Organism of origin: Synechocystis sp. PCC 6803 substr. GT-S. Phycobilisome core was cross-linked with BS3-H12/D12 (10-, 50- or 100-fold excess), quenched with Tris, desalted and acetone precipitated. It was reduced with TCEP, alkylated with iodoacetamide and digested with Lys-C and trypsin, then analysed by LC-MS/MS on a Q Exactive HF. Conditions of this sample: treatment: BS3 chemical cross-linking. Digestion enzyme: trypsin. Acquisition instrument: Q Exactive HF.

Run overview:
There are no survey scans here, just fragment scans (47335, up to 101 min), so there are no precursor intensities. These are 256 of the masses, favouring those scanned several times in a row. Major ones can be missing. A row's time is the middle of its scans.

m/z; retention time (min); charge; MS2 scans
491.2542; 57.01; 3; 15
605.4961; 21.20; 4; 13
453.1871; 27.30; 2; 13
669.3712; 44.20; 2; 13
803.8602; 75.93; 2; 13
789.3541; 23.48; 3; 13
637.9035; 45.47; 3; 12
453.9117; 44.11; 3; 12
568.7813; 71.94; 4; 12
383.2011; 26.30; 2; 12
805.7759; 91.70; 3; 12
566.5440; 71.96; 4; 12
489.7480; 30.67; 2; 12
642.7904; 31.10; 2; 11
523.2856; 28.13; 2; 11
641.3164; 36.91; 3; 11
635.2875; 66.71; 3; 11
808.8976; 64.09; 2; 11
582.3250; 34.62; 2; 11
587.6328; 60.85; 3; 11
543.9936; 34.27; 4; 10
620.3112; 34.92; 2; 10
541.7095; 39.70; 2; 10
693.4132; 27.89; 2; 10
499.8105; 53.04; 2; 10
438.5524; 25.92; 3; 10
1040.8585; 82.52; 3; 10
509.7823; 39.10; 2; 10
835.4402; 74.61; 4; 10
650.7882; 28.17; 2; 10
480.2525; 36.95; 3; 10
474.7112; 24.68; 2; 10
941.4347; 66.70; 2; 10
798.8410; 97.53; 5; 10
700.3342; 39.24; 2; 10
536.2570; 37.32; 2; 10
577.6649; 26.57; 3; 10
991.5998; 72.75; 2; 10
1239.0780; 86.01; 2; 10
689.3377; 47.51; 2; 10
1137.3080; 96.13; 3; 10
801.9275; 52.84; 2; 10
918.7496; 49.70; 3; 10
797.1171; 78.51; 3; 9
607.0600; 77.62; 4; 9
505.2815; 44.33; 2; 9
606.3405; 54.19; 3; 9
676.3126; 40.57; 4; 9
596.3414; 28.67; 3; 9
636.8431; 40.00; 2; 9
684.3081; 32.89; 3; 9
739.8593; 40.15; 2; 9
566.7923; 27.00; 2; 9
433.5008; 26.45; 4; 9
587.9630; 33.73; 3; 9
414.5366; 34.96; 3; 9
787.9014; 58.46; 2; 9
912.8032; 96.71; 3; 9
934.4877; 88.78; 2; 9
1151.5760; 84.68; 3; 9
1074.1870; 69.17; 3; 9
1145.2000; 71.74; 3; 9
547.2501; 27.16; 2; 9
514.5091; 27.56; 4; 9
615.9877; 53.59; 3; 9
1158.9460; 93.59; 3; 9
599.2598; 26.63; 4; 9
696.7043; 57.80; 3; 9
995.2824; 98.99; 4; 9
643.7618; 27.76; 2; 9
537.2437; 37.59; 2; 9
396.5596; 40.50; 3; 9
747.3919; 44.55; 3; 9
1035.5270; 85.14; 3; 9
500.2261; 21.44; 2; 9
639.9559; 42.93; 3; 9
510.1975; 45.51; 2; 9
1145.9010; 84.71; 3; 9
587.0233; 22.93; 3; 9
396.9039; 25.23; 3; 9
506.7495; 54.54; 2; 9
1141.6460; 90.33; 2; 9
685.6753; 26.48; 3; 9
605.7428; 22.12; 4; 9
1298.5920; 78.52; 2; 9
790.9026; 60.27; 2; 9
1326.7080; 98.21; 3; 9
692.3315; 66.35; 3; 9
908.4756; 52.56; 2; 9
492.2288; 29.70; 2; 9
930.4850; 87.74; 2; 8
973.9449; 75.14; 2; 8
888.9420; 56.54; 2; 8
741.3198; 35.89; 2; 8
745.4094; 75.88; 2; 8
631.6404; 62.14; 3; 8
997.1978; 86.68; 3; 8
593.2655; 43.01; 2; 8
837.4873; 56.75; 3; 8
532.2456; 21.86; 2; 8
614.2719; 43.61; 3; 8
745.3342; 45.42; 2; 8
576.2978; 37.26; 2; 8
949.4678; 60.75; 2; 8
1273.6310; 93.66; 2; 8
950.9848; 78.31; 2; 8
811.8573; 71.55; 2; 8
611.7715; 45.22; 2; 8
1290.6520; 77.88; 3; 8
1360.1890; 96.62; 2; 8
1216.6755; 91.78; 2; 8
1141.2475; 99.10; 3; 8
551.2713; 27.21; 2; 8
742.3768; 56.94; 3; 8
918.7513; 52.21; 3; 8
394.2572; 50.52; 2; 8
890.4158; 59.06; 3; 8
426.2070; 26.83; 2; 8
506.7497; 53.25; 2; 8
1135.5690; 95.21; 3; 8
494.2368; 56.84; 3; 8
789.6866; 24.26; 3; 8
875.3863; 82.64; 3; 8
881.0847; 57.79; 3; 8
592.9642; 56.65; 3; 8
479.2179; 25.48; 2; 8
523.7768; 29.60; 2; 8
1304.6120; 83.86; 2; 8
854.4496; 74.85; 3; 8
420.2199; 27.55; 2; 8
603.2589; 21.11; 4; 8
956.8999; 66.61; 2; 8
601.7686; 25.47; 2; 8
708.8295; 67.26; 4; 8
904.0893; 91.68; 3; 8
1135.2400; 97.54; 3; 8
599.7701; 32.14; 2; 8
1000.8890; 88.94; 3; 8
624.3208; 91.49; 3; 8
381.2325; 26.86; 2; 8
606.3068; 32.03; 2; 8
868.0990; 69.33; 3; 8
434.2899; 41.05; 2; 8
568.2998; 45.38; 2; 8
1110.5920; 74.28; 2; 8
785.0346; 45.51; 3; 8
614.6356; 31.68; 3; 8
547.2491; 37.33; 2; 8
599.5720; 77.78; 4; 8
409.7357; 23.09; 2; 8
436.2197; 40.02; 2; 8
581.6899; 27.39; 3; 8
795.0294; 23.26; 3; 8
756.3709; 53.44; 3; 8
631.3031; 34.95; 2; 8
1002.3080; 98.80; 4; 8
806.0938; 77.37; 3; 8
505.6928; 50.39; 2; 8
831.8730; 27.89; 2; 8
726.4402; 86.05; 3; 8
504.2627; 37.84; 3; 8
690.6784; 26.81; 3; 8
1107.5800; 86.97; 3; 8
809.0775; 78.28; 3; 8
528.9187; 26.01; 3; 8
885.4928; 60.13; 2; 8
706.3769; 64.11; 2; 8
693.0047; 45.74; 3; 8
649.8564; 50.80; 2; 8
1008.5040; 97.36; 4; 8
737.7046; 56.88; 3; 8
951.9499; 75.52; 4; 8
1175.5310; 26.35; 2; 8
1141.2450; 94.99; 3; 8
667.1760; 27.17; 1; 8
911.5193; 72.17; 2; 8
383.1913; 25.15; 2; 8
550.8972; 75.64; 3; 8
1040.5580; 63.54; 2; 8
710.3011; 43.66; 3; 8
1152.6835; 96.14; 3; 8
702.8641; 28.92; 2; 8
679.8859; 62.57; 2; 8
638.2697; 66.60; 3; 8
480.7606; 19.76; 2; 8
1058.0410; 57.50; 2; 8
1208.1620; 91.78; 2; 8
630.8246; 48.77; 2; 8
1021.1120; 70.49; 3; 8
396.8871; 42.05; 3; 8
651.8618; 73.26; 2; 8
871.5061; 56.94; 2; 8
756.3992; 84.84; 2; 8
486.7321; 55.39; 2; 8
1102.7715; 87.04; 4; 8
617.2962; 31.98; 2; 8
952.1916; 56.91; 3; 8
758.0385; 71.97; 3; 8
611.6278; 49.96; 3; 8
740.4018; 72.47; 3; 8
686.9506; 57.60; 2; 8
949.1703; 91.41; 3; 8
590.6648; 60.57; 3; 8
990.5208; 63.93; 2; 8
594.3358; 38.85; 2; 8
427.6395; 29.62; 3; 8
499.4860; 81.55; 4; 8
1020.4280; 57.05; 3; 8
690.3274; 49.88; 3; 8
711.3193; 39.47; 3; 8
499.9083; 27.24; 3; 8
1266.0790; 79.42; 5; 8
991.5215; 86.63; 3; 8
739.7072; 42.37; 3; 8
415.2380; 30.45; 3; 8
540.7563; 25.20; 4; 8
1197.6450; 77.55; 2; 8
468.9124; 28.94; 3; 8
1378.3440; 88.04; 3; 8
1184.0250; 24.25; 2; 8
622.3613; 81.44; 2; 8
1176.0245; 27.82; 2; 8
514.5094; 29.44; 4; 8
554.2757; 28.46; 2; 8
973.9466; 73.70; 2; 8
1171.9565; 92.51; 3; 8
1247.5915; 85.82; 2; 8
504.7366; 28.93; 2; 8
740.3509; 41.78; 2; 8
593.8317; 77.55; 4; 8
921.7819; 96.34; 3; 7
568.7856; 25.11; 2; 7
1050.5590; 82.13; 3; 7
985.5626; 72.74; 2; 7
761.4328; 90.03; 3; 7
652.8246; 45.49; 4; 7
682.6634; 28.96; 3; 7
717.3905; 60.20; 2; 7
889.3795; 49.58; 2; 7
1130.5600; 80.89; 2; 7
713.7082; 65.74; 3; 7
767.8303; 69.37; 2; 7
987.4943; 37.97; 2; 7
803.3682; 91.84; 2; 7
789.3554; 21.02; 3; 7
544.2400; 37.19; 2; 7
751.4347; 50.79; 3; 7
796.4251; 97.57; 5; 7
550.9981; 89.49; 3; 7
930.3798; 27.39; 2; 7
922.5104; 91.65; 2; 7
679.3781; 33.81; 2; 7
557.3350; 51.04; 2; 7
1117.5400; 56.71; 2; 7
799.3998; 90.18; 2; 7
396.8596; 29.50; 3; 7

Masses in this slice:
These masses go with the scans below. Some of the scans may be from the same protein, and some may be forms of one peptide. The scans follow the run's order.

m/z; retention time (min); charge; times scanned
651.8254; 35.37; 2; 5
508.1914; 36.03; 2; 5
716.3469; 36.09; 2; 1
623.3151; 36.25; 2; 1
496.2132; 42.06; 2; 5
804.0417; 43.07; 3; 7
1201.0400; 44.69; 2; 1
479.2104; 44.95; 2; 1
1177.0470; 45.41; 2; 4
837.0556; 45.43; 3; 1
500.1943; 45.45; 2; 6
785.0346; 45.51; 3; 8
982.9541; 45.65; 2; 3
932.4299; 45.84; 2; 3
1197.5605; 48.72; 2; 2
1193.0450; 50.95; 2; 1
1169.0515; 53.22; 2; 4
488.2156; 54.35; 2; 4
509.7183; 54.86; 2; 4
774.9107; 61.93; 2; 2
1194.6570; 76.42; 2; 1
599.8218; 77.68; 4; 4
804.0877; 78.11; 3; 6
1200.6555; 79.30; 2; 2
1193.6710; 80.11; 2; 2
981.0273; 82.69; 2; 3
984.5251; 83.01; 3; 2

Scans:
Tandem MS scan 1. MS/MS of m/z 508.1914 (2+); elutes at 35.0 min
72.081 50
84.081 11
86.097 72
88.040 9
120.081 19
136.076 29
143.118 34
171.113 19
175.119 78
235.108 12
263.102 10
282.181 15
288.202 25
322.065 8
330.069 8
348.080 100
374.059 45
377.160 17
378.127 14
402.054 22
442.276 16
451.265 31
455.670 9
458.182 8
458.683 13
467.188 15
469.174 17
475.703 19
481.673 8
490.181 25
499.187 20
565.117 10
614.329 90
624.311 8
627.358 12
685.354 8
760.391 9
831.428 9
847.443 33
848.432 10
Labelled peaks:
- y1+ +R, 175.119
- y2+ +L, 288.202
- y3+ +Y, 451.265
- y4+ +Y, 614.329
- y5++ +D(al), 377.160
- b3+ +DM(ox)D(al), 402.054
- b4+ +Y, 565.117
- a1+, 88.040
- a3+, 374.059
- p-H2O++, 499.187
- immonium L/I, 86.097
- immonium Y, 136.076
Assignment: DM(ox)DYYLR with an aluminium ion in place of three protons (+23.958 Da); the site is not settled
P(correct): 90%
Protein: Allophycocyanin alpha chain (apcA, Q01951) (or a close relative)

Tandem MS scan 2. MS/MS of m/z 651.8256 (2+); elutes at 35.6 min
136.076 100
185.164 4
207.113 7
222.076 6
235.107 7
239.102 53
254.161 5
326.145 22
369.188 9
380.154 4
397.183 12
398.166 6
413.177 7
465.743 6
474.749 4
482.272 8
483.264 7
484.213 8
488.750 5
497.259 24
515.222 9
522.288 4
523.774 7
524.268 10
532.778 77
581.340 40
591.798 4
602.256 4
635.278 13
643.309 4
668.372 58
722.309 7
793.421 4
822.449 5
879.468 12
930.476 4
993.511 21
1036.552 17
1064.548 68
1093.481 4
Labelled peaks:
- y2+ +YG, 239.102
- y7+, 635.278
- y8+ +S, 722.309
- b2+ +RP, 254.161
- b3+ +D, 369.188
- b4+ +I, 482.272
- b5+ +V, 581.340
- b6+ +S, 668.372
- b8+ +PG, 822.449
- b9+ +G, 879.468
- b10+ +N, 993.511
- b10++, 497.259
- b11+ +A, 1064.548
- b11++, 532.778
- b10-NH3++, 488.750
- b11-H2O++, 523.774
- b11-NH3++, 524.268
- a11+, 1036.552
- p-NH3++, 643.309
- AY-CO internal, 207.113
- AY internal, 235.107
- PGGN internal, 326.145
- PGGNA internal, 397.183
- immonium Y, 136.076
Assignment: RPDIVSPGGNAYG
P(correct): 99%
Protein: Allophycocyanin alpha chain (apcA, Q01951)

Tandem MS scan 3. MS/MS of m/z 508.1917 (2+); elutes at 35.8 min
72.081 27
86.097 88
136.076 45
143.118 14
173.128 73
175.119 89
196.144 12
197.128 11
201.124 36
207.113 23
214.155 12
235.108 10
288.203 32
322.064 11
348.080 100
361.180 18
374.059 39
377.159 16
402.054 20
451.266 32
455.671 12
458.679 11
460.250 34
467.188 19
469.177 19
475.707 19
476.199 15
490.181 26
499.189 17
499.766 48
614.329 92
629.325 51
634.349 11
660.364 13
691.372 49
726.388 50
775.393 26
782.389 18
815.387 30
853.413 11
Same precursor as scan 1. Recurring here: scan 1's b3+, y1+, y2+, y3+, y4+ and y5++.
Labelled peaks:
- y1+ +R, 175.119
- y2+ +L, 288.203
- y3+ +Y, 451.266
- y4+ +Y, 614.329
- y5++ +D(al), 377.159
- b3+ +DM(ox)D(al), 402.054
- a3+, 374.059
- p-H2O++, 499.189
- immonium L/I, 86.097
- immonium Y, 136.076
Assignment: DM(ox)DYYLR plus an aluminium ion in place of three protons (+23.958 Da), site not determined
P(correct): 90%
Protein: Allophycocyanin alpha chain (apcA, Q01951) (or a close relative)

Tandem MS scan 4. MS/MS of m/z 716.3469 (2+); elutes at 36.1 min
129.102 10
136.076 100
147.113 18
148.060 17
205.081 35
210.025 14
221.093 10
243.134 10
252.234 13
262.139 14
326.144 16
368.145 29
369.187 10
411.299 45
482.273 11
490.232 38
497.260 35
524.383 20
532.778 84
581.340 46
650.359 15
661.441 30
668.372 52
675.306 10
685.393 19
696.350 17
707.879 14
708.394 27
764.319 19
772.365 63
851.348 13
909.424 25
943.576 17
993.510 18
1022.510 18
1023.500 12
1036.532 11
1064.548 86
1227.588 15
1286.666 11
Compared with scan 2, this peptide measures about 129.04 Da heavier. Shared peaks include scan 2's b3+, b4+, b5+, b6+, b10+, b10++, b11+ and b11++. Shifted by that mass: that scan's y2+ to 368.145 (y3+ here), y7+ to 764.319 (y8+ here), y8+ to 851.348 (y9+ here).
Labelled peaks:
- y1+ +E, 148.060
- y2+ +G, 205.081
- y3+ +Y, 368.145
- y8+, 764.319
- y9+ +S, 851.348
- b3+ +RPD, 369.187
- b4+ +I, 482.273
- b5+ +V, 581.340
- b6+ +S, 668.372
- b10+, 993.510
- b10++, 497.260
- b11+ +A, 1064.548
- b11++, 532.778
- b6-H2O+, 650.359
- YG internal, 221.093
- PGGN internal, 326.144
- immonium Y, 136.076
Assignment: RPDIVSPGGNAYGE
P(correct): 99%
Protein: Allophycocyanin alpha chain (apcA, Q01951)

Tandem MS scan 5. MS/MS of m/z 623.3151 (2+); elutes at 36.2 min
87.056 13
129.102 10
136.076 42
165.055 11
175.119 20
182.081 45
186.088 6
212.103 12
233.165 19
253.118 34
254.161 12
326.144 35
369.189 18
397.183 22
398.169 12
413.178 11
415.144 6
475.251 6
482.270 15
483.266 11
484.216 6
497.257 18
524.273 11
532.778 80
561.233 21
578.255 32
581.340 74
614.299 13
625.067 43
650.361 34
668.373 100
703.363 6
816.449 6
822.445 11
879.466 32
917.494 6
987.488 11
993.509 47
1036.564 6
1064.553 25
Compared with scan 2, this peptide measures about 57.02 Da lighter. Recurring here: scan 2's b5+, b6+, b8+, b9+, b10+, b10++, b11+ and b11++. Moved by the same mass: that scan's y2+ to 182.081 (y1+ here), y7+ to 578.255 (y6+ here).
Labelled peaks:
- y1+ +Y, 182.081
- y2+ +A, 253.118
- y6+, 578.255
- b2+ +RP, 254.161
- b3+ +D, 369.189
- b4+ +I, 482.270
- b5+ +V, 581.340
- b6+ +S, 668.373
- b8+ +PG, 822.445
- b9+ +G, 879.466
- b10+ +N, 993.509
- b10++, 497.257
- b11+ +A, 1064.553
- b11++, 532.778
- y6-NH3+, 561.233
- b6-H2O+, 650.361
- NA internal, 186.088
- PGG internal, 212.103
- PGGN internal, 326.144
- PGGNA internal, 397.183
- immonium N, 87.056
- immonium Y, 136.076
Assignment: RPDIVSPGGNAY
P(correct): 99%
Protein: Allophycocyanin alpha chain (apcA, Q01951)

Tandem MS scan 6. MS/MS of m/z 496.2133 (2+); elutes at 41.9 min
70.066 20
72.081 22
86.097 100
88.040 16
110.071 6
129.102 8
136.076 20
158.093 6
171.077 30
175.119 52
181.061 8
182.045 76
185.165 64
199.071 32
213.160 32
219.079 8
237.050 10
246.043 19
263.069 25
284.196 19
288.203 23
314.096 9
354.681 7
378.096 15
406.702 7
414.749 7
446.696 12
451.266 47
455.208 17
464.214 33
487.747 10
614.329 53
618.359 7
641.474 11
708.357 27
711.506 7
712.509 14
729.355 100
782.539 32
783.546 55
Relative to scan 1, the neutral mass is about 23.96 Da lighter. The peaks in common include scan 1's y1+, y2+, y3+ and y4+. Moved by the same mass: scan 1's b3+ to 378.096.
Labelled peaks:
- y1+ +R, 175.119
- y2+ +L, 288.203
- y3+ +Y, 451.266
- y4+ +Y, 614.329
- y5+ +D, 729.355
- b2+ +DM(ox), 263.069
- b3+ +D, 378.096
- y1-NH3+, 158.093
- b2-CH4SO+, 199.071
- b3-CH4SO+, 314.096
- a1+, 88.040
- p-CH4SO++, 464.214
- immonium L/I, 86.097
- immonium Y, 136.076
Assignment: DM(ox)DYYLR
P(correct): 99%
Protein: Allophycocyanin alpha chain (apcA, Q01951) (or a close relative)

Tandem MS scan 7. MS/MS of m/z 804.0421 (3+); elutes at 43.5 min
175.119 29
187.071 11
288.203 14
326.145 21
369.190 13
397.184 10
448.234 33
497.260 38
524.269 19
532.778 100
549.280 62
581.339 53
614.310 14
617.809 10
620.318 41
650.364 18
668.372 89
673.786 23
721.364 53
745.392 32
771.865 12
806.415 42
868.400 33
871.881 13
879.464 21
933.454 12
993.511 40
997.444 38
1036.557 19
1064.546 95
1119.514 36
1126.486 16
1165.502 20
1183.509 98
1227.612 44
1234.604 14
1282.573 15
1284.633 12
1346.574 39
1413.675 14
Relative to scan 4, this peptide measures about 978.43 Da heavier. The peaks in common include that scan's b3+, b5+, b6+, b10+, b10++, b11+ and b11++. Shifted by that mass: that scan's y1+ to 1126.486 (y9+ here), y2+ to 1183.509 (y10+ here), y3+ to 1346.574 (y11+ here).
Labelled peaks:
- y1+ +R, 175.119
- y2+ +L, 288.203
- y3+ +C(cam), 448.234
- y4+ +T, 549.280
- y5+ +A, 620.318
- y6+ +T, 721.364
- y7+ +M(ox), 868.400
- y8+ +E, 997.444
- y9+ +E, 1126.486
- y10+ +G, 1183.509
- y11+ +Y, 1346.574
- y11++, 673.786
- y16++, 871.881
- b3+ +RPD, 369.190
- b5+ +IV, 581.339
- b6+ +S, 668.372
- b9+ +PGG, 879.464
- b10+ +N, 993.511
- b10++, 497.260
- b11+ +A, 1064.546
- b11++, 532.778
- b12+ +Y, 1227.612
- b12++, 614.310
- b13+ +G, 1284.633
- b14+ +E, 1413.675
- b15++ +E, 771.865
- y10-CH4SO+, 1119.514
- y10-H2O+, 1165.502
- y11-CH4SO+, 1282.573
- b6-H2O+, 650.364
- b11-NH3++, 524.269
- a11+, 1036.557
- GE internal, 187.071
- PGGN internal, 326.145
- PGGNA internal, 397.184
Assignment: RPDIVSPGGNAYGEEM(ox)TATC(cam)LR
P(correct): 99%
Protein: Allophycocyanin alpha chain (apcA, Q01951)

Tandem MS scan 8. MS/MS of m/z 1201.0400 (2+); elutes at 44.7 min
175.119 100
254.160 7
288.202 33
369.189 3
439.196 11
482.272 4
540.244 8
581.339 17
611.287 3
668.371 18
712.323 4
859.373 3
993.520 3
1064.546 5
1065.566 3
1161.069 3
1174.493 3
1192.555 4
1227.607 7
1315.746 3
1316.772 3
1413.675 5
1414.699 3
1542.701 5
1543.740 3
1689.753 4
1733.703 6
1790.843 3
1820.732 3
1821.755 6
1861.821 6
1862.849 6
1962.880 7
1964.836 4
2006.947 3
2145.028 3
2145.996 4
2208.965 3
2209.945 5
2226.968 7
Against scan 7, this peptide measures about 9.04 Da lighter. Shared peaks include scan 7's b5+, b6+, b10+, b11+, b12+, b14+, y1+ and y2+. Shifted by that mass: scan 7's y3+ to 439.196, y4+ to 540.244, y5+ to 611.287, y6+ to 712.323, y7+ to 859.373.
Labelled peaks:
- y1+ +R, 175.119
- y2+ +L, 288.202
- y3+ +C(triox), 439.196
- y4+ +T, 540.244
- y5+ +A, 611.287
- y6+ +T, 712.323
- y7+ +M(ox), 859.373
- y16+, 1733.703
- y17+ +S, 1820.732
- b2+ +RP, 254.160
- b3+ +D, 369.189
- b4+ +I, 482.272
- b5+ +V, 581.339
- b6+ +S, 668.371
- b10+, 993.520
- b11+ +A, 1064.546
- b12+ +Y, 1227.607
- b14+ +GE, 1413.675
- b15+ +E, 1542.701
- b16+ +M(ox), 1689.753
- b18+ +TA, 1861.821
- b19+ +T, 1962.880
- b21+ +C(triox)L, 2226.968
- b21-H2O+, 2208.965
- b21-NH3+, 2209.945
Assignment: RPDIVSPGGNAYGEEM(ox)TATC(triox)LR
P(correct): 90%
Protein: Allophycocyanin alpha chain (apcA, Q01951)

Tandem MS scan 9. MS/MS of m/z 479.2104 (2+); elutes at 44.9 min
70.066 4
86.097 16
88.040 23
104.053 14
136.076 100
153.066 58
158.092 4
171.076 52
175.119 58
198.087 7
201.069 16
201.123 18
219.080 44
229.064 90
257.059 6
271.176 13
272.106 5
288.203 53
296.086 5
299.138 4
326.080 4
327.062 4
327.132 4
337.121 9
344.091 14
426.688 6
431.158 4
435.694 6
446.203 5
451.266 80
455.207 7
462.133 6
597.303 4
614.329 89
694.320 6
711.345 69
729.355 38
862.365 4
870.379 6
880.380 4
Compared with scan 6, the neutral mass is about 34.01 Da lighter. Recurring here: that scan's y1+, y2+, y3+, y4+ and y5+. Shifted by that mass: that scan's b2+ to 229.064, b3+ to 344.091.
Labelled peaks:
- y1+ +R, 175.119
- y2+ +L, 288.203
- y3+ +Y, 451.266
- y4+ +Y, 614.329
- y5+ +D, 729.355
- b2+ +D(-h2o)M, 229.064
- b3+ +D, 344.091
- y1-NH3+, 158.092
- y2-NH3+, 271.176
- y4-NH3+, 597.303
- y5-H2O+, 711.345
- b3-H2O+, 326.080
- a2+, 201.069
- YY-CO internal, 299.138
- YY internal, 327.132
- immonium L/I, 86.097
- immonium D, 88.040
- immonium M, 104.053
- immonium Y, 136.076
Assignment: D(-h2o)MDYYLR
P(correct): 75%
Other contenders: DMD(-h2o)YYLR (15%)
The fragments leave the site open.
Protein: Allophycocyanin alpha chain (apcA, Q01951) (or a close relative)

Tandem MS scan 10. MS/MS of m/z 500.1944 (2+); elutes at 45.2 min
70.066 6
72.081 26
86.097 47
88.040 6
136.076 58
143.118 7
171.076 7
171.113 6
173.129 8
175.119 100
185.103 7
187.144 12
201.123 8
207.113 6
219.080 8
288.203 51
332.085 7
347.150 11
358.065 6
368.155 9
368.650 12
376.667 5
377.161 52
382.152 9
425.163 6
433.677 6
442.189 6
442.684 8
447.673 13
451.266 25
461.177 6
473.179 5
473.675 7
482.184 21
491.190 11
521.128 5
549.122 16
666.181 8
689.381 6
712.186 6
Compared with scan 1, the neutral mass is about 15.99 Da lighter. Shared peaks include that scan's y1+, y2+, y3+ and y5++. Moved by the same mass: scan 1's b4+ to 549.122.
Labelled peaks:
- y1+ +R, 175.119
- y2+ +L, 288.203
- y3+ +Y, 451.266
- y5++ +D(al)Y, 377.161
- y6++ +M, 442.684
- b4+, 549.122
- b5+ +Y, 712.186
- y5-H2O++, 368.155
- y5-NH3++, 368.650
- y6-H2O++, 433.677
- a1+, 88.040
- a2+, 219.080
- a3+, 358.065
- a4+, 521.128
- p-H2O++, 491.190
- immonium L/I, 86.097
- immonium Y, 136.076
Assignment: DMDYYLR + an aluminium ion in place of three protons (+23.958 Da) (site open)
P(correct): 90%
Protein: Allophycocyanin alpha chain (apcA, Q01951) (or a close relative)

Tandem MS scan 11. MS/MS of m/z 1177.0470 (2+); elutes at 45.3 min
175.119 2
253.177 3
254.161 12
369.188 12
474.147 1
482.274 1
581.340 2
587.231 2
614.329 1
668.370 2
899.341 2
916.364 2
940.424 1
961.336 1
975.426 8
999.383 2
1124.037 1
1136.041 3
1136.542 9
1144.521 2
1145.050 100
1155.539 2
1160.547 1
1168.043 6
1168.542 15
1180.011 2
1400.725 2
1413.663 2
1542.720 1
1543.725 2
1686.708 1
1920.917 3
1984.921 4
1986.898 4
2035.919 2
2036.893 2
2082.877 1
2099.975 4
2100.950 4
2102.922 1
Relative to scan 7, the neutral mass is about 57.03 Da lighter. The peaks in common include that scan's b3+, b5+, b6+, b14+ and y1+. Moved by the same mass: that scan's y8+ to 940.424.
Labelled peaks:
- y1+ +R, 175.119
- y8+, 940.424
- y19+, 1984.921
- b2+ +RP, 254.161
- b3+ +D, 369.188
- b4+ +I, 482.274
- b5+ +V, 581.340
- b6+ +S, 668.370
- b14+, 1413.663
- b15+ +E, 1542.720
- y19-CH4SO+, 1920.917
- p-CH4SO++, 1145.050
- p-H2O++, 1168.043
- p-NH3++, 1168.542
- b15+ 13C, 1543.725
Assignment: RPDIVSPGGNAYGEEM(ox)TATCLR
P(correct): 90%
Protein: Allophycocyanin alpha chain (apcA, Q01951)

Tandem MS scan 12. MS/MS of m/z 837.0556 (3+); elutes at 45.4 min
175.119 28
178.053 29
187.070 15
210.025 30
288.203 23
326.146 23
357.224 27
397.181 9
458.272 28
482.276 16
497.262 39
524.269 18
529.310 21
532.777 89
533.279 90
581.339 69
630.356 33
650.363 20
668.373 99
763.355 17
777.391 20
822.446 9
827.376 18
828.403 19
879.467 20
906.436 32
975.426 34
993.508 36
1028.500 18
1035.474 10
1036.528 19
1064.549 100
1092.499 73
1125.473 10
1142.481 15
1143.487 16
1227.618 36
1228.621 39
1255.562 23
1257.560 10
Compared with scan 4, the neutral mass is about 1077.47 Da heavier. Recurring here: that scan's b4+, b5+, b6+, b10+, b10++, b11+ and b11++.
Labelled peaks:
- b4+, 482.276
- b5+ +V, 581.339
- b6+ +S, 668.373
- b8+ +PG, 822.446
- b9+ +G, 879.467
- b10+ +N, 993.508
- b10++, 497.262
- b11+ +A, 1064.549
- b11++, 532.777
- b12+ +Y, 1227.618
- b6-H2O+, 650.363
- b11-NH3++, 524.269
- b15-NH3++, 763.355
- GE internal, 187.070
- PGGN internal, 326.146
- PGGNA internal, 397.181
- b11++ 13C, 533.279
- b12+ 13C, 1228.621
Assignment: RPDIVSPGGNAYGEEMTATC(cam)LRD
P(correct): 90%
Protein: Allophycocyanin alpha chain (apcA, Q01951)

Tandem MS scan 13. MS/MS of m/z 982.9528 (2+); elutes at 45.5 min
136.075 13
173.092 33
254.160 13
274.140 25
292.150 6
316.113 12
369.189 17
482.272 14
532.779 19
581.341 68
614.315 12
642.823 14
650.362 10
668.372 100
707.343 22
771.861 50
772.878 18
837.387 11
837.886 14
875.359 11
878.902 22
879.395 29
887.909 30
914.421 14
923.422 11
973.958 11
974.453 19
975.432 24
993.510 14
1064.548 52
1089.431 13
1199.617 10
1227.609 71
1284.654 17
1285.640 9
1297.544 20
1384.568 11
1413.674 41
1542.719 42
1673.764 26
Relative to scan 4, this peptide measures about 533.21 Da heavier. The peaks in common include scan 4's b3+, b4+, b5+, b6+, b10+, b11+ and b11++. Shifted by that mass: scan 4's y8+ to 1297.544 (y13+ here), y9+ to 1384.568 (y14+ here).
Labelled peaks:
- y3+ +TAT, 292.150
- y13+, 1297.544
- y14+ +S, 1384.568
- b2+ +RP, 254.160
- b3+ +D, 369.189
- b4+ +I, 482.272
- b5+ +V, 581.341
- b6+ +S, 668.372
- b10+, 993.510
- b11+ +A, 1064.548
- b11++, 532.779
- b12+ +Y, 1227.609
- b12++, 614.315
- b13++ +G, 642.823
- b14+ +E, 1413.674
- b14++, 707.343
- b15+ +E, 1542.719
- b15++, 771.861
- b16+ +M, 1673.764
- b16++, 837.387
- b17++ +T, 887.909
- b18++ +A, 923.422
- y2-H2O+, 173.092
- y3-H2O+, 274.140
- b6-H2O+, 650.362
- b17-H2O++, 878.902
- b17-NH3++, 879.395
- b18-H2O++, 914.421
- a12+, 1199.617
- p-H2O++, 973.958
- p-NH3++, 974.453
- GEE internal, 316.113
- immonium Y, 136.075
- b16++ 13C, 837.886
Assignment: RPDIVSPGGNAYGEEMTAT
P(correct): 99%
Protein: Allophycocyanin alpha chain (apcA, Q01951)

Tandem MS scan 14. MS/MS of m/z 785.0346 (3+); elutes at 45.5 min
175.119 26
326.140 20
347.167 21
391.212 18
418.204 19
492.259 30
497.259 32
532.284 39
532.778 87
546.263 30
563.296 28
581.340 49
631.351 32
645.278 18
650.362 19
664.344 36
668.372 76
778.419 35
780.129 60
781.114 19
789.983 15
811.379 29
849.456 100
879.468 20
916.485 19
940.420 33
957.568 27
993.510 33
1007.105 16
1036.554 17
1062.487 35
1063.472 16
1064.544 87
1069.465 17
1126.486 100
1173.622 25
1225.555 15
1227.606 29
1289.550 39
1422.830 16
The same neutral mass as scan 11, at another charge and at about the same time. The peaks in common include scan 11's b5+, b6+, y1+ and y8+.
Labelled peaks:
- y1+ +R, 175.119
- y3+ +CL, 391.212
- y4+ +T, 492.259
- y5+ +A, 563.296
- y6+ +T, 664.344
- y7+ +M(ox), 811.379
- y8+ +E, 940.420
- y9+ +E, 1069.465
- y10+ +G, 1126.486
- y11+ +Y, 1289.550
- y11++, 645.278
- b5+, 581.340
- b6+ +S, 668.372
- b9+ +PGG, 879.468
- b10+ +N, 993.510
- b10++, 497.259
- b11+ +A, 1064.544
- b11++, 532.778
- b12+ +Y, 1227.606
- y10-CH4SO+, 1062.487
- y11-CH4SO+, 1225.555
- b6-H2O+, 650.362
- a11+, 1036.554
Assignment: RPDIVSPGGNAYGEEM(ox)TATCLR
P(correct): 99%
Protein: Allophycocyanin alpha chain (apcA, Q01951)

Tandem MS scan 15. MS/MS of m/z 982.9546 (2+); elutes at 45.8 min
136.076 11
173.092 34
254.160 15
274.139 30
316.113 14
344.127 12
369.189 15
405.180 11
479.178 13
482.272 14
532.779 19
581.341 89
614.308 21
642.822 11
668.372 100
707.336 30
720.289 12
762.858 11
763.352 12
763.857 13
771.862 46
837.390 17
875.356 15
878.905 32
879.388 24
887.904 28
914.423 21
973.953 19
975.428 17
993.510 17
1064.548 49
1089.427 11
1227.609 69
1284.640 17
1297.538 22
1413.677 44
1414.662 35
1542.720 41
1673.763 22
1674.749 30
Same precursor as scan 13 and at about the same time. Shared peaks include scan 13's b14+, b14++, b15+, b15++, b16+, b16++, b17++ and y13+.
Labelled peaks:
- y13+, 1297.538
- b2+ +RP, 254.160
- b3+ +D, 369.189
- b4+ +I, 482.272
- b5+ +V, 581.341
- b6+ +S, 668.372
- b10+, 993.510
- b11+ +A, 1064.548
- b11++, 532.779
- b12+ +Y, 1227.609
- b12++, 614.308
- b13+ +G, 1284.640
- b13++, 642.822
- b14+ +E, 1413.677
- b14++, 707.336
- b15+ +E, 1542.720
- b15++, 771.862
- b16+ +M, 1673.763
- b16++, 837.390
- b17++ +T, 887.904
- y2-H2O+, 173.092
- y3-H2O+, 274.139
- y4-H2O+, 405.180
- y7-H2O+, 720.289
- b15-H2O++, 762.858
- b15-NH3++, 763.352
- b17-H2O++, 878.905
- b17-NH3++, 879.388
- b18-H2O++, 914.423
- p-H2O++, 973.953
- GEE internal, 316.113
- YGEE internal, 479.178
- immonium Y, 136.076
- b15-NH3++ 13C, 763.857
Assignment: RPDIVSPGGNAYGEEMTAT
P(correct): 99%
Protein: Allophycocyanin alpha chain (apcA, Q01951)

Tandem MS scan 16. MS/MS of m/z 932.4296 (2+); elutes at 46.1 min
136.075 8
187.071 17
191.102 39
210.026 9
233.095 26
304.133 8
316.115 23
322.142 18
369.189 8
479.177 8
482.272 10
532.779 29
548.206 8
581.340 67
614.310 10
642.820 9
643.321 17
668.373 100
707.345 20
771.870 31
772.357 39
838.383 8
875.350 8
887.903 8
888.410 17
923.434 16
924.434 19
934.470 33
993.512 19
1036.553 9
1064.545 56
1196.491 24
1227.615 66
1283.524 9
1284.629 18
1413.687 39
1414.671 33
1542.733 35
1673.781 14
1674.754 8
Relative to scan 13, the neutral mass is about 101.05 Da lighter. The peaks in common include that scan's b12+, b12++, b13++, b14+, b14++, b15+, b15++ and b17++. Moved by the same mass: scan 13's y3+ to 191.102 (y2+ here), y13+ to 1196.491 (y12+ here), y14+ to 1283.524 (y13+ here).
Labelled peaks:
- y2+ +TA, 191.102
- y3+ +M, 322.142
- y12+, 1196.491
- y13+ +S, 1283.524
- b3+ +RPD, 369.189
- b4+ +I, 482.272
- b5+ +V, 581.340
- b6+ +S, 668.373
- b10+, 993.512
- b11+ +A, 1064.545
- b11++, 532.779
- b12+ +Y, 1227.615
- b12++, 614.310
- b13+ +G, 1284.629
- b13++, 642.820
- b14+ +E, 1413.687
- b14++, 707.345
- b15+ +E, 1542.733
- b15++, 771.870
- b17++ +MT, 887.903
- y3-H2O+, 304.133
- a11+, 1036.553
- p-H2O++, 923.434
- GE internal, 187.071
- MT internal, 233.095
- GEE internal, 316.115
- YGEE internal, 479.177
- immonium Y, 136.075
- b17++ 13C, 888.410
Assignment: RPDIVSPGGNAYGEEMTA
P(correct): 99%
Protein: Allophycocyanin alpha chain (apcA, Q01951)

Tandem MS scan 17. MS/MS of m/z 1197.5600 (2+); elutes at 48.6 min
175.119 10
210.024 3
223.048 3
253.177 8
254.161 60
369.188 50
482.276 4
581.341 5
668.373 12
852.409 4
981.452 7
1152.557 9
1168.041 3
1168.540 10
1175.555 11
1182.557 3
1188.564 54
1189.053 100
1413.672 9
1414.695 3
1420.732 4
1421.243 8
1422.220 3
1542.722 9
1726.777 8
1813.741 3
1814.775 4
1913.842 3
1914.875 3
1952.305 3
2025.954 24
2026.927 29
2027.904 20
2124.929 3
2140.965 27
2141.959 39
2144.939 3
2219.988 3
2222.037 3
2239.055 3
Against scan 7, the neutral mass is about 16.00 Da lighter. Recurring here: scan 7's b3+, b5+, b6+, b14+ and y1+. Shifted by that mass: that scan's y7+ to 852.409, y8+ to 981.452.
Labelled peaks:
- y1+ +R, 175.119
- y7+, 852.409
- y8+ +E, 981.452
- y16+, 1726.777
- y19+ +IVS, 2025.954
- y20+ +D, 2140.965
- b2+ +RP, 254.161
- b3+ +D, 369.188
- b4+ +I, 482.276
- b5+ +V, 581.341
- b6+ +S, 668.373
- b14+, 1413.672
- b15+ +E, 1542.722
- b21+, 2219.988
- p-H2O++, 1188.564
- p-NH3++, 1189.053
- y20+ 13C, 2141.959
Assignment: RPDIVSPGGNAYGEEMTATC(cam)LR
P(correct): 90%
Protein: Allophycocyanin alpha chain (apcA, Q01951)

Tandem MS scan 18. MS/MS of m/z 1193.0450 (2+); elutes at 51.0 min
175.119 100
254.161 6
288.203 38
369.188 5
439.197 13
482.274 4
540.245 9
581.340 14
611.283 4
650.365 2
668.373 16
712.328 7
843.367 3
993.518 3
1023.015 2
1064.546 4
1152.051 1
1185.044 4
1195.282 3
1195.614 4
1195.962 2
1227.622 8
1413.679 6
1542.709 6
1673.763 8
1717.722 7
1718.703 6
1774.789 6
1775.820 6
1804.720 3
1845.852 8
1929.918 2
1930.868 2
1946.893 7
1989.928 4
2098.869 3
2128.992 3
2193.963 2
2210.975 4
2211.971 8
Relative to scan 17, the neutral mass is about 9.03 Da lighter. The peaks in common include that scan's b2+, b3+, b4+, b5+, b6+, b14+, b15+ and y1+. Moved by the same mass: scan 17's b21+ to 2210.975, y7+ to 843.367, y16+ to 1717.722.
Labelled peaks:
- y1+ +R, 175.119
- y2+ +L, 288.203
- y3+ +C(triox), 439.197
- y4+ +T, 540.245
- y5+ +A, 611.283
- y6+ +T, 712.328
- y7+ +M, 843.367
- y16+, 1717.722
- b2+ +RP, 254.161
- b3+ +D, 369.188
- b4+ +I, 482.274
- b5+ +V, 581.340
- b6+ +S, 668.373
- b10+, 993.518
- b11+ +A, 1064.546
- b12+ +Y, 1227.622
- b14+ +GE, 1413.679
- b15+ +E, 1542.709
- b16+ +M, 1673.763
- b17+ +T, 1774.789
- b18+ +A, 1845.852
- b19+ +T, 1946.893
- b21+ +C(triox)L, 2210.975
- y21-NH3+, 2211.971
- b6-H2O+, 650.365
- b21-NH3+, 2193.963
Assignment: RPDIVSPGGNAYGEEMTATC(triox)LR
P(correct): 90%
Protein: Allophycocyanin alpha chain (apcA, Q01951)

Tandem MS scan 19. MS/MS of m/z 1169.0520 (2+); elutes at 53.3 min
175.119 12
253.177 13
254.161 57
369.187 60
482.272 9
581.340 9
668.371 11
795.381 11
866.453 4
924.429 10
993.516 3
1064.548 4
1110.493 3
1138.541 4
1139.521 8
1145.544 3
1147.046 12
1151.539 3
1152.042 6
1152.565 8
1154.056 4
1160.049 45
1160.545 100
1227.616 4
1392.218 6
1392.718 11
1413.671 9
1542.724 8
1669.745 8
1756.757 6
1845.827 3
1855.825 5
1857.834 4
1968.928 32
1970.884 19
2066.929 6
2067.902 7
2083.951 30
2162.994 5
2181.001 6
Against scan 17, the neutral mass is about 57.02 Da lighter. The peaks in common include scan 17's b2+, b3+, b4+, b5+, b6+, b14+, b15+ and y1+. Shifted by that mass: scan 17's b21+ to 2162.994, y7+ to 795.381, y8+ to 924.429, y16+ to 1669.745, y19+ to 1968.928.
Labelled peaks:
- y1+ +R, 175.119
- y7+, 795.381
- y8+ +E, 924.429
- y10+ +GE, 1110.493
- y16+, 1669.745
- y17+ +S, 1756.757
- y18+ +V, 1855.825
- y19+ +I, 1968.928
- y20+ +D, 2083.951
- y21+ +P, 2181.001
- b2+ +RP, 254.161
- b3+ +D, 369.187
- b4+ +I, 482.272
- b5+ +V, 581.340
- b6+ +S, 668.371
- b10+, 993.516
- b11+ +A, 1064.548
- b12+ +Y, 1227.616
- b14+ +GE, 1413.671
- b15+ +E, 1542.724
- b18+ +MTA, 1845.827
- b21+ +TCL, 2162.994
- y20-NH3+, 2066.929
- p-H2O++, 1160.049
- p-NH3++, 1160.545
Assignment: RPDIVSPGGNAYGEEMTATCLR
P(correct): 99%
Protein: Allophycocyanin alpha chain (apcA, Q01951)

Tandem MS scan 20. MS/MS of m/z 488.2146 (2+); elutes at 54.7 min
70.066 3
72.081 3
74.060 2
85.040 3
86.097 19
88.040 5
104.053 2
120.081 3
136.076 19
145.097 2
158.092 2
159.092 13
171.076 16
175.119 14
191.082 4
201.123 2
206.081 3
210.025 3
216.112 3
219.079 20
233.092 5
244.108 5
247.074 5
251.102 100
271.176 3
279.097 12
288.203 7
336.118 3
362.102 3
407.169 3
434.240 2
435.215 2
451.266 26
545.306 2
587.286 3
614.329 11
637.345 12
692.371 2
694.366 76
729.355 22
Relative to scan 6, the neutral mass is about 16.00 Da lighter. Shared peaks include that scan's y1+, y2+, y3+, y4+ and y5+. Moved by the same mass: that scan's b2+ to 247.074, b3+ to 362.102.
Labelled peaks:
- y1+ +R, 175.119
- y2+ +L, 288.203
- y3+ +Y, 451.266
- y4+ +Y, 614.329
- y5+ +D, 729.355
- b2+ +DM, 247.074
- b3+ +D, 362.102
- y1-NH3+, 158.092
- y2-NH3+, 271.176
- y3-NH3+, 434.240
- a1+, 88.040
- a2+, 219.079
- immonium L/I, 86.097
- immonium M, 104.053
- immonium Y, 136.076
Assignment: DMDYYLR
P(correct): 99%
Protein: Allophycocyanin alpha chain (apcA, Q01951) (or a close relative)

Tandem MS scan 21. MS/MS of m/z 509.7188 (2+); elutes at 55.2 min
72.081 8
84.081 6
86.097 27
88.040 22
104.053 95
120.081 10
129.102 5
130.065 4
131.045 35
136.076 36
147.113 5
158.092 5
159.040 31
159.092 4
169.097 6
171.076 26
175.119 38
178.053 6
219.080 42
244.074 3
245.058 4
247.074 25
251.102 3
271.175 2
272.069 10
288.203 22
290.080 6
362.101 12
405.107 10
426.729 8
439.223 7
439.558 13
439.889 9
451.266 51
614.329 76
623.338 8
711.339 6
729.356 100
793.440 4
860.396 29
Against scan 20, this peptide measures about 43.01 Da heavier. Recurring here: scan 20's y1+, y2+, y3+, y4+ and y5+. Shifted by that mass: that scan's b2+ to 290.080, b3+ to 405.107.
Labelled peaks:
- y1+ +R, 175.119
- y2+ +L, 288.203
- y3+ +Y, 451.266
- y4+ +Y, 614.329
- y5+ +D, 729.356
- y6+ +M, 860.396
- b1+ +(carb)-D, 159.040
- b2+ +M, 290.080
- b3+ +D, 405.107
- y1-NH3+, 158.092
- y2-NH3+, 271.175
- y5-H2O+, 711.339
- b2-H2O+, 272.069
- a1+, 131.045
- MD-CO internal, 219.080
- MD internal, 247.074
- immonium L/I, 86.097
- immonium D, 88.040
- immonium M, 104.053
- immonium Y, 136.076
Assignment: (carb)-DMDYYLR
P(correct): 90%
Protein: Allophycocyanin alpha chain (apcA, Q01951) (or a close relative)

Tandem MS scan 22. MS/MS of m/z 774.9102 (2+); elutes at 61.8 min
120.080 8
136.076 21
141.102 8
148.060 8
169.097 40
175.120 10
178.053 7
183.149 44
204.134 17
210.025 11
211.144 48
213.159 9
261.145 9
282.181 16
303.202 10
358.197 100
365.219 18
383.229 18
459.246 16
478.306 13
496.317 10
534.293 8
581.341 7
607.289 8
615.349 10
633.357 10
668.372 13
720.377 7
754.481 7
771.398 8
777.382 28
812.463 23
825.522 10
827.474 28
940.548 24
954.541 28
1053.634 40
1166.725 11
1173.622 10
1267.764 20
Labelled peaks:
- y1+ +E, 148.060
- y2+ +I, 261.145
- y3+ +P, 358.197
- y4+ +T, 459.246
- b2+ +LV, 213.159
- b5+ +TYG, 534.293
- b6+ +V, 633.357
- b6-H2O+, 615.349
- b12-H2O+, 1173.622
- immonium Y, 136.076
Assignment: LVTYGVVSGDVTPIE
P(correct): 99%
Protein: Allophycocyanin alpha chain (apcA, Q01951)

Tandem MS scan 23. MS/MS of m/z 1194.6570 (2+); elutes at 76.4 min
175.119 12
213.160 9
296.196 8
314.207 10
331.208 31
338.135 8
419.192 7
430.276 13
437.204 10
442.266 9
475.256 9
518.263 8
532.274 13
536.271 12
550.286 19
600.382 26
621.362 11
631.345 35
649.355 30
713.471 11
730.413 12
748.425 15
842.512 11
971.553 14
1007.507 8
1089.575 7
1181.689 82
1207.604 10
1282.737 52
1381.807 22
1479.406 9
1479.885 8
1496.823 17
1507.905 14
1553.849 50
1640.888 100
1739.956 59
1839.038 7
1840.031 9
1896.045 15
Labelled peaks: -
Assignment: unassigned

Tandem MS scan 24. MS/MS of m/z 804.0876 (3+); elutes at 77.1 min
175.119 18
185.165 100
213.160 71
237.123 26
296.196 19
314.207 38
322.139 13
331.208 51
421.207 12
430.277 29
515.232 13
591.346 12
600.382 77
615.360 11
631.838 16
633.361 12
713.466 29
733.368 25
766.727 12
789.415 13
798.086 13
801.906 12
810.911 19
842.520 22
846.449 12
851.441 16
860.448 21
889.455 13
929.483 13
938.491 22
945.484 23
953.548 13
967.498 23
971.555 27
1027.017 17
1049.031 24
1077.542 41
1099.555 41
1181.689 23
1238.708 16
Labelled peaks:
- y1+ +R, 175.119
- y3+ +GV, 331.208
- y4+ +V, 430.277
- y6+ +GL, 600.382
- y7+ +I, 713.466
- y9+ +EE, 971.555
- y11+ +PI, 1181.689
- y11++, 591.346
- y17++, 889.455
- y19++ +GV, 967.498
- y20++ +Y, 1049.031
- y21++ +T, 1099.555
- y21+++, 733.368
- b2+ +LV, 213.160
- b3+ +T, 314.207
- b6+ +YGV, 633.361
- y9-H2O+, 953.548
- b3-H2O+, 296.196
- a2+, 185.165
- p-H2O+++, 798.086
- TYG internal, 322.139
- VTYG internal, 421.207
Assignment: LVTYGVVSGDVTPIEEIGLVGVR, carrying a calcium ion in place of two protons (+37.947 Da) at an undetermined site
P(correct): 90%
Protein: Allophycocyanin alpha chain (apcA, Q01951)

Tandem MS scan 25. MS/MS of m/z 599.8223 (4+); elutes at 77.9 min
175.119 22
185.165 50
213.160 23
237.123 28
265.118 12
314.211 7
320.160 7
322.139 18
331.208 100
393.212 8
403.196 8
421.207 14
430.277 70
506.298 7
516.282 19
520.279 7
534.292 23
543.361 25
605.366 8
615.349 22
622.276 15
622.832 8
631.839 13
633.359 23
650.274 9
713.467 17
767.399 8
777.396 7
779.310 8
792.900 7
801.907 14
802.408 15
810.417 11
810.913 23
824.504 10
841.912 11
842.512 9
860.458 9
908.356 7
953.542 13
Labelled peaks:
- y1+ +R, 175.119
- y3+ +GV, 331.208
- y4+ +V, 430.277
- y5+ +L, 543.361
- y7+ +IG, 713.467
- y8+ +E, 842.512
- b2+ +LV, 213.160
- b5+ +TYG, 534.292
- b6+ +V, 633.359
- y8-H2O+, 824.504
- b5-H2O+, 516.282
- b6-H2O+, 615.349
- a2+, 185.165
- a5+, 506.298
- a6+, 605.366
- TY-CO internal, 237.123
- TY internal, 265.118
- YGV internal, 320.160
- TYG internal, 322.139
- VTYG internal, 421.207
Assignment: LVTYGVVSGDVTPIEEIGLVGVR + an aluminium ion in place of three protons (+23.958 Da) (site open)
P(correct): 40%
Protein: Allophycocyanin alpha chain (apcA, Q01951), if the peptide is right

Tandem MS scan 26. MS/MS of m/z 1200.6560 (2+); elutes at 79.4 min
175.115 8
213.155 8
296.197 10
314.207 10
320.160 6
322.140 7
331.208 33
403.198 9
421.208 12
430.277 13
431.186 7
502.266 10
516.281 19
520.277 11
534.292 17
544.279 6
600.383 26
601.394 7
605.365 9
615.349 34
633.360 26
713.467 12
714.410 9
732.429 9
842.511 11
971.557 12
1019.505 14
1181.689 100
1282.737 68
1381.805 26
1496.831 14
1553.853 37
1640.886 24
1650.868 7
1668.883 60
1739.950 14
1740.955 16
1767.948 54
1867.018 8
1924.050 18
Compared with scan 24, the neutral mass is about 9.94 Da lighter. Recurring here: scan 24's b3+, b6+, y3+, y4+, y6+, y7+, y9+ and y11+.
Labelled peaks:
- y3+ +GVR, 331.208
- y4+ +V, 430.277
- y6+ +GL, 600.383
- y7+ +I, 713.467
- y8+ +E, 842.511
- y9+ +E, 971.557
- y11+ +PI, 1181.689
- y12+ +T, 1282.737
- y13+ +V, 1381.805
- y14+ +D, 1496.831
- y15+ +G, 1553.853
- y16+ +S(fo), 1668.883
- y17+ +V, 1767.948
- y18+ +V, 1867.018
- y19+ +G, 1924.050
- b3+ +LVT, 314.207
- b5+ +YG, 534.292
- b6+ +V, 633.360
- b7+ +V, 732.429
- b10+ +S(fo)GD, 1019.505
- y16-H2O+, 1650.868
- b3-H2O+, 296.197
- b5-H2O+, 516.281
- b6-H2O+, 615.349
- a6+, 605.365
- YGV internal, 320.160
- TYG internal, 322.140
- VTYG internal, 421.208
Assignment: LVTYGVVS(fo)GDVTPIEEIGLVGVR
P(correct): 90%
Protein: Allophycocyanin alpha chain (apcA, Q01951)

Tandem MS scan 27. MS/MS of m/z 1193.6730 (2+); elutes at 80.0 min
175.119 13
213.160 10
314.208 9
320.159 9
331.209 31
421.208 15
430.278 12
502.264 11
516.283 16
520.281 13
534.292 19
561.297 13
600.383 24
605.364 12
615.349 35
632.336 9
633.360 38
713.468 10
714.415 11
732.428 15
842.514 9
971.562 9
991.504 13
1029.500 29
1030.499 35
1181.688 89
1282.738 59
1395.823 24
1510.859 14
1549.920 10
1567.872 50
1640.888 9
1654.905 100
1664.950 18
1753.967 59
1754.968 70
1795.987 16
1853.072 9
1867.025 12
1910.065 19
Labelled peaks: -
Assignment: unknown

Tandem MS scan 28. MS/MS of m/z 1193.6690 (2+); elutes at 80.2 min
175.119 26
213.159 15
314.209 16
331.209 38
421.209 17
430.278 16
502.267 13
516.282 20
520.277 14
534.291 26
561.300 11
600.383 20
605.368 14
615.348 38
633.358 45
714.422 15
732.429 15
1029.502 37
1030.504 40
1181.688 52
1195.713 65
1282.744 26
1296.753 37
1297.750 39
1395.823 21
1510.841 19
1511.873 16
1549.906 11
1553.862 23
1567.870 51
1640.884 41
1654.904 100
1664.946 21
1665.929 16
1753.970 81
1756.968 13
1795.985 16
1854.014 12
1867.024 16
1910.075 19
Labelled peaks:
- y1+ +R, 175.119
- y3+ +GV, 331.209
- y4+ +V, 430.278
- y6+ +GL, 600.383
- y11+, 1195.713
- y12+ +T, 1296.753
- y13+ +V, 1395.823
- y14+ +D, 1510.841
- y15+ +G, 1567.870
- y16+ +S, 1654.904
- y17+ +V, 1753.970
- y19+ +GV, 1910.075
- b2+ +LV, 213.159
- b3+ +T, 314.209
- b5+ +YG, 534.291
- b6+ +V, 633.358
- b7+ +V, 732.429
- b5-H2O+, 516.282
- b6-H2O+, 615.348
- b7-H2O+, 714.422
- a6+, 605.368
- VTYG internal, 421.209
- y12+ 13C, 1297.750
Assignment: LVTYGVVSGDVTPIE(me)EIGLVGVR
P(correct): 40%
Other contenders: LVTYGVVSGDVTPIEE(me)IGLVGVR (40%)
The fragments leave the site open.
Protein: Allophycocyanin alpha chain (apcA, Q01951)

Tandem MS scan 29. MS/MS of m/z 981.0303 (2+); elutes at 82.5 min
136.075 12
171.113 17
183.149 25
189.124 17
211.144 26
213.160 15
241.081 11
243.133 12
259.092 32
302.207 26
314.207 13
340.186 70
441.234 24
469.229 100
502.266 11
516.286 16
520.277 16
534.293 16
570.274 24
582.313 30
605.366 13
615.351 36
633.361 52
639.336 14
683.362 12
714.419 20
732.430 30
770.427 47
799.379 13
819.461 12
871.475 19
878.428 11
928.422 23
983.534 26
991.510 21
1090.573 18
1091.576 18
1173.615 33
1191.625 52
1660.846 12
Relative to scan 22, the neutral mass is about 412.24 Da heavier. Recurring here: scan 22's b2+, b5+ and b6+. Moved by the same mass: scan 22's y3+ to 770.427 (y7+ here), y4+ to 871.475 (y8+ here).
Labelled peaks:
- y2+ +GL, 189.124
- y3+ +I, 302.207
- y7+, 770.427
- y8+ +T, 871.475
- b2+ +LV, 213.160
- b3+ +T, 314.207
- b5+ +YG, 534.293
- b6+ +V, 633.361
- b7+ +V, 732.430
- b8+ +S, 819.461
- b10+ +GD, 991.510
- b11+ +V, 1090.573
- b12+ +T, 1191.625
- y2-H2O+, 171.113
- b5-H2O+, 516.286
- b6-H2O+, 615.351
- b7-H2O+, 714.419
- b12-H2O+, 1173.615
- a6+, 605.366
- PI-CO internal, 183.149
- PI internal, 211.144
- EE-H2O internal, 241.081
- IE internal, 243.133
- EE internal, 259.092
- PIE internal, 340.186
- TPIE internal, 441.234
- PIEE internal, 469.229
- PIEEI internal, 582.313
- PIEEIG internal, 639.336
- immonium Y, 136.075
- b11+ 13C, 1091.576
Assignment: LVTYGVVSGDVTPIEEIGL
P(correct): 99%
Protein: Allophycocyanin alpha chain (apcA, Q01951)

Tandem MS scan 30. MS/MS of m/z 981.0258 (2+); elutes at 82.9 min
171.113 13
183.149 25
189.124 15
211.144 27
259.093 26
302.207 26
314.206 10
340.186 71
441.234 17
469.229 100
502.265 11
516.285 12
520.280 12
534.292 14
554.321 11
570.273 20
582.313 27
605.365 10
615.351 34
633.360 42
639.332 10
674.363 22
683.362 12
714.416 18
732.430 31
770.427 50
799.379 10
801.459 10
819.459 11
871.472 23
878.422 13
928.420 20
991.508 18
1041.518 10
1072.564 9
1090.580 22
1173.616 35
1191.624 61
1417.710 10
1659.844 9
Same precursor as scan 29 and at about the same time. Recurring here: scan 29's b8+, b10+, b11+, b12+, y2+, y3+, y7+ and y8+.
Labelled peaks:
- y2+ +GL, 189.124
- y3+ +I, 302.207
- y7+, 770.427
- y8+ +T, 871.472
- b3+ +LVT, 314.206
- b5+ +YG, 534.292
- b6+ +V, 633.360
- b7+ +V, 732.430
- b8+ +S, 819.459
- b10+ +GD, 991.508
- b11+ +V, 1090.580
- b12+ +T, 1191.624
- b16+, 1659.844
- y2-H2O+, 171.113
- b5-H2O+, 516.285
- b6-H2O+, 615.351
- b7-H2O+, 714.416
- b11-H2O+, 1072.564
- b12-H2O+, 1173.616
- a6+, 605.365
- PI-CO internal, 183.149
- PI internal, 211.144
- EE internal, 259.093
- PIE internal, 340.186
- TPIE internal, 441.234
- PIEE internal, 469.229
- PIEEI internal, 582.313
- PIEEIG internal, 639.332
Assignment: LVTYGVVSGDVTPIEEIGL
P(correct): 99%
Protein: Allophycocyanin alpha chain (apcA, Q01951)

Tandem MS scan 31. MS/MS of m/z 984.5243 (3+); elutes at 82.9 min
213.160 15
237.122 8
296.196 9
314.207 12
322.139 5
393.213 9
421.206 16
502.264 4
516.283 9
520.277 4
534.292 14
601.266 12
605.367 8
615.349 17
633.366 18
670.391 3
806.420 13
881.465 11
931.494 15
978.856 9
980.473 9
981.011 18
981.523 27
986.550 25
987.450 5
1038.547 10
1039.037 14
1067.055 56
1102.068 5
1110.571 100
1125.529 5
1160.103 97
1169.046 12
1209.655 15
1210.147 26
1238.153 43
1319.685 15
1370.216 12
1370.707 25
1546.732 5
Compared with scan 29, the neutral mass is about 990.51 Da heavier. Recurring here: scan 29's b2+, b3+, b5+ and b6+.
Labelled peaks:
- y16++, 931.494
- y18++ +DV, 1038.547
- y19++ +G, 1067.055
- y20++ +S, 1110.571
- y21++ +V, 1160.103
- y22++ +V, 1209.655
- y23++ +G, 1238.153
- y24++ +Y, 1319.685
- y25++ +T, 1370.216
- b2+ +LV, 213.160
- b3+ +T, 314.207
- b5+ +YG, 534.292
- b6+ +V, 633.366
- y20-NH3++, 1102.068
- b3-H2O+, 296.196
- b5-H2O+, 516.283
- b6-H2O+, 615.349
- a6+, 605.367
- p-NH3+++, 978.856
- TYG internal, 322.139
- VTYG internal, 421.206
- y22++ 13C, 1210.147
- y25++ 13C, 1370.707
Assignment: LVTYGVVSGDVTPIEEIGLVGVREMYR
P(correct): 90%
Protein: Allophycocyanin alpha chain (apcA, Q01951)

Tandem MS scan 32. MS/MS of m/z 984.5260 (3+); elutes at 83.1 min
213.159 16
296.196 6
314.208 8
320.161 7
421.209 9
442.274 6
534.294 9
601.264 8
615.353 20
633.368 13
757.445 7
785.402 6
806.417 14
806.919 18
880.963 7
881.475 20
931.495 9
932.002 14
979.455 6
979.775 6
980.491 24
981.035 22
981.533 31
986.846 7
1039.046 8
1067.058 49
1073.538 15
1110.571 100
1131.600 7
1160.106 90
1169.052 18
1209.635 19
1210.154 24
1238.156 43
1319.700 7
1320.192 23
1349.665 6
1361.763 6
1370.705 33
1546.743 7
Same precursor as scan 31 and at about the same time. Shared peaks include that scan's b6+, y16++, y19++, y20++, y21++, y22++, y23++ and y24++.
Labelled peaks:
- y15++, 880.963
- y16++ +T, 931.495
- y17++ +V, 981.035
- y19++ +GD, 1067.058
- y20++ +S, 1110.571
- y21++ +V, 1160.106
- y22++ +V, 1209.635
- y23++ +G, 1238.156
- y24++ +Y, 1319.700
- b2+ +LV, 213.159
- b3+ +T, 314.208
- b5+ +YG, 534.294
- b6+ +V, 633.368
- b3-H2O+, 296.196
- b6-H2O+, 615.353
- YGV internal, 320.161
- VTYG internal, 421.209
- y16++ 13C, 932.002
- y17++ 13C, 981.533
Assignment: LVTYGVVSGDVTPIEEIGLVGVREMYR
P(correct): 90%
Protein: Allophycocyanin alpha chain (apcA, Q01951)

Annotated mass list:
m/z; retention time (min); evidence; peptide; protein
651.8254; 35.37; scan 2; RPDIVSPGGNAYG; apcA
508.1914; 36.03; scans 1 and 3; DM(ox)DYYLR plus an aluminium ion in place of three protons (+23.958 Da), site not determined; apcA (or a close relative)
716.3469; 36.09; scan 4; RPDIVSPGGNAYGE; apcA
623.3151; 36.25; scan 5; RPDIVSPGGNAY; apcA
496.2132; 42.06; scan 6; DM(ox)DYYLR; apcA (or a close relative)
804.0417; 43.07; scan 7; RPDIVSPGGNAYGEEM(ox)TATC(cam)LR; apcA
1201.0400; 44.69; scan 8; RPDIVSPGGNAYGEEM(ox)TATC(triox)LR; apcA
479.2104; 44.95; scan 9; D(-h2o)MDYYLR (site uncertain); apcA (or a close relative)
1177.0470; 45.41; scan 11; RPDIVSPGGNAYGEEM(ox)TATCLR; apcA
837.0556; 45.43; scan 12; RPDIVSPGGNAYGEEMTATC(cam)LRD; apcA
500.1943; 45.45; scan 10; DMDYYLR with an aluminium ion in place of three protons (+23.958 Da) (unlocalised); apcA (or a close relative)
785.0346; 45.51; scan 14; RPDIVSPGGNAYGEEM(ox)TATCLR; apcA
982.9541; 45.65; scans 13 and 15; RPDIVSPGGNAYGEEMTAT; apcA
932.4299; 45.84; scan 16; RPDIVSPGGNAYGEEMTA; apcA
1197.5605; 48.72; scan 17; RPDIVSPGGNAYGEEMTATC(cam)LR; apcA
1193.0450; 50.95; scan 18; RPDIVSPGGNAYGEEMTATC(triox)LR; apcA
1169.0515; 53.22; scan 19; RPDIVSPGGNAYGEEMTATCLR; apcA
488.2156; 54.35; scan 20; DMDYYLR; apcA (or a close relative)
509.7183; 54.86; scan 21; (carb)-DMDYYLR; apcA (or a close relative)
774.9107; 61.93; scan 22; LVTYGVVSGDVTPIE; apcA
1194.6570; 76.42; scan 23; unassigned; -
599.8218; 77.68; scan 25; LVTYGVVSGDVTPIEEIGLVGVR and an aluminium ion in place of three protons (+23.958 Da), position not fixed by the fragments (only a guess); apcA, if the peptide is right
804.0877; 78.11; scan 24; LVTYGVVSGDVTPIEEIGLVGVR + a calcium ion in place of two protons (+37.947 Da) (site open); apcA
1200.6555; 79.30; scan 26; LVTYGVVS(fo)GDVTPIEEIGLVGVR; apcA
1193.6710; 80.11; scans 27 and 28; LVTYGVVSGDVTPIE(me)EIGLVGVR (site uncertain); apcA
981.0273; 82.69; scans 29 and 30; LVTYGVVSGDVTPIEEIGL; apcA
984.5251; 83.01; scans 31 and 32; LVTYGVVSGDVTPIEEIGLVGVREMYR; apcA

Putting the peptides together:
- Scans 1, 2, 3, 4, 5, 6, 7, 8, 9, 10, 11, 12, 13, 14, 15, 16, 17, 18, 19, 20, 21, 22, 24, 26, 28, 29, 30, 31 and 32: 12 peptides of Allophycocyanin alpha chain (apcA, Q01951). These scans cover residues 62-117 of its 161 residues. 1 of the peptides could also come from a close relative. Scan 25 may belong here too.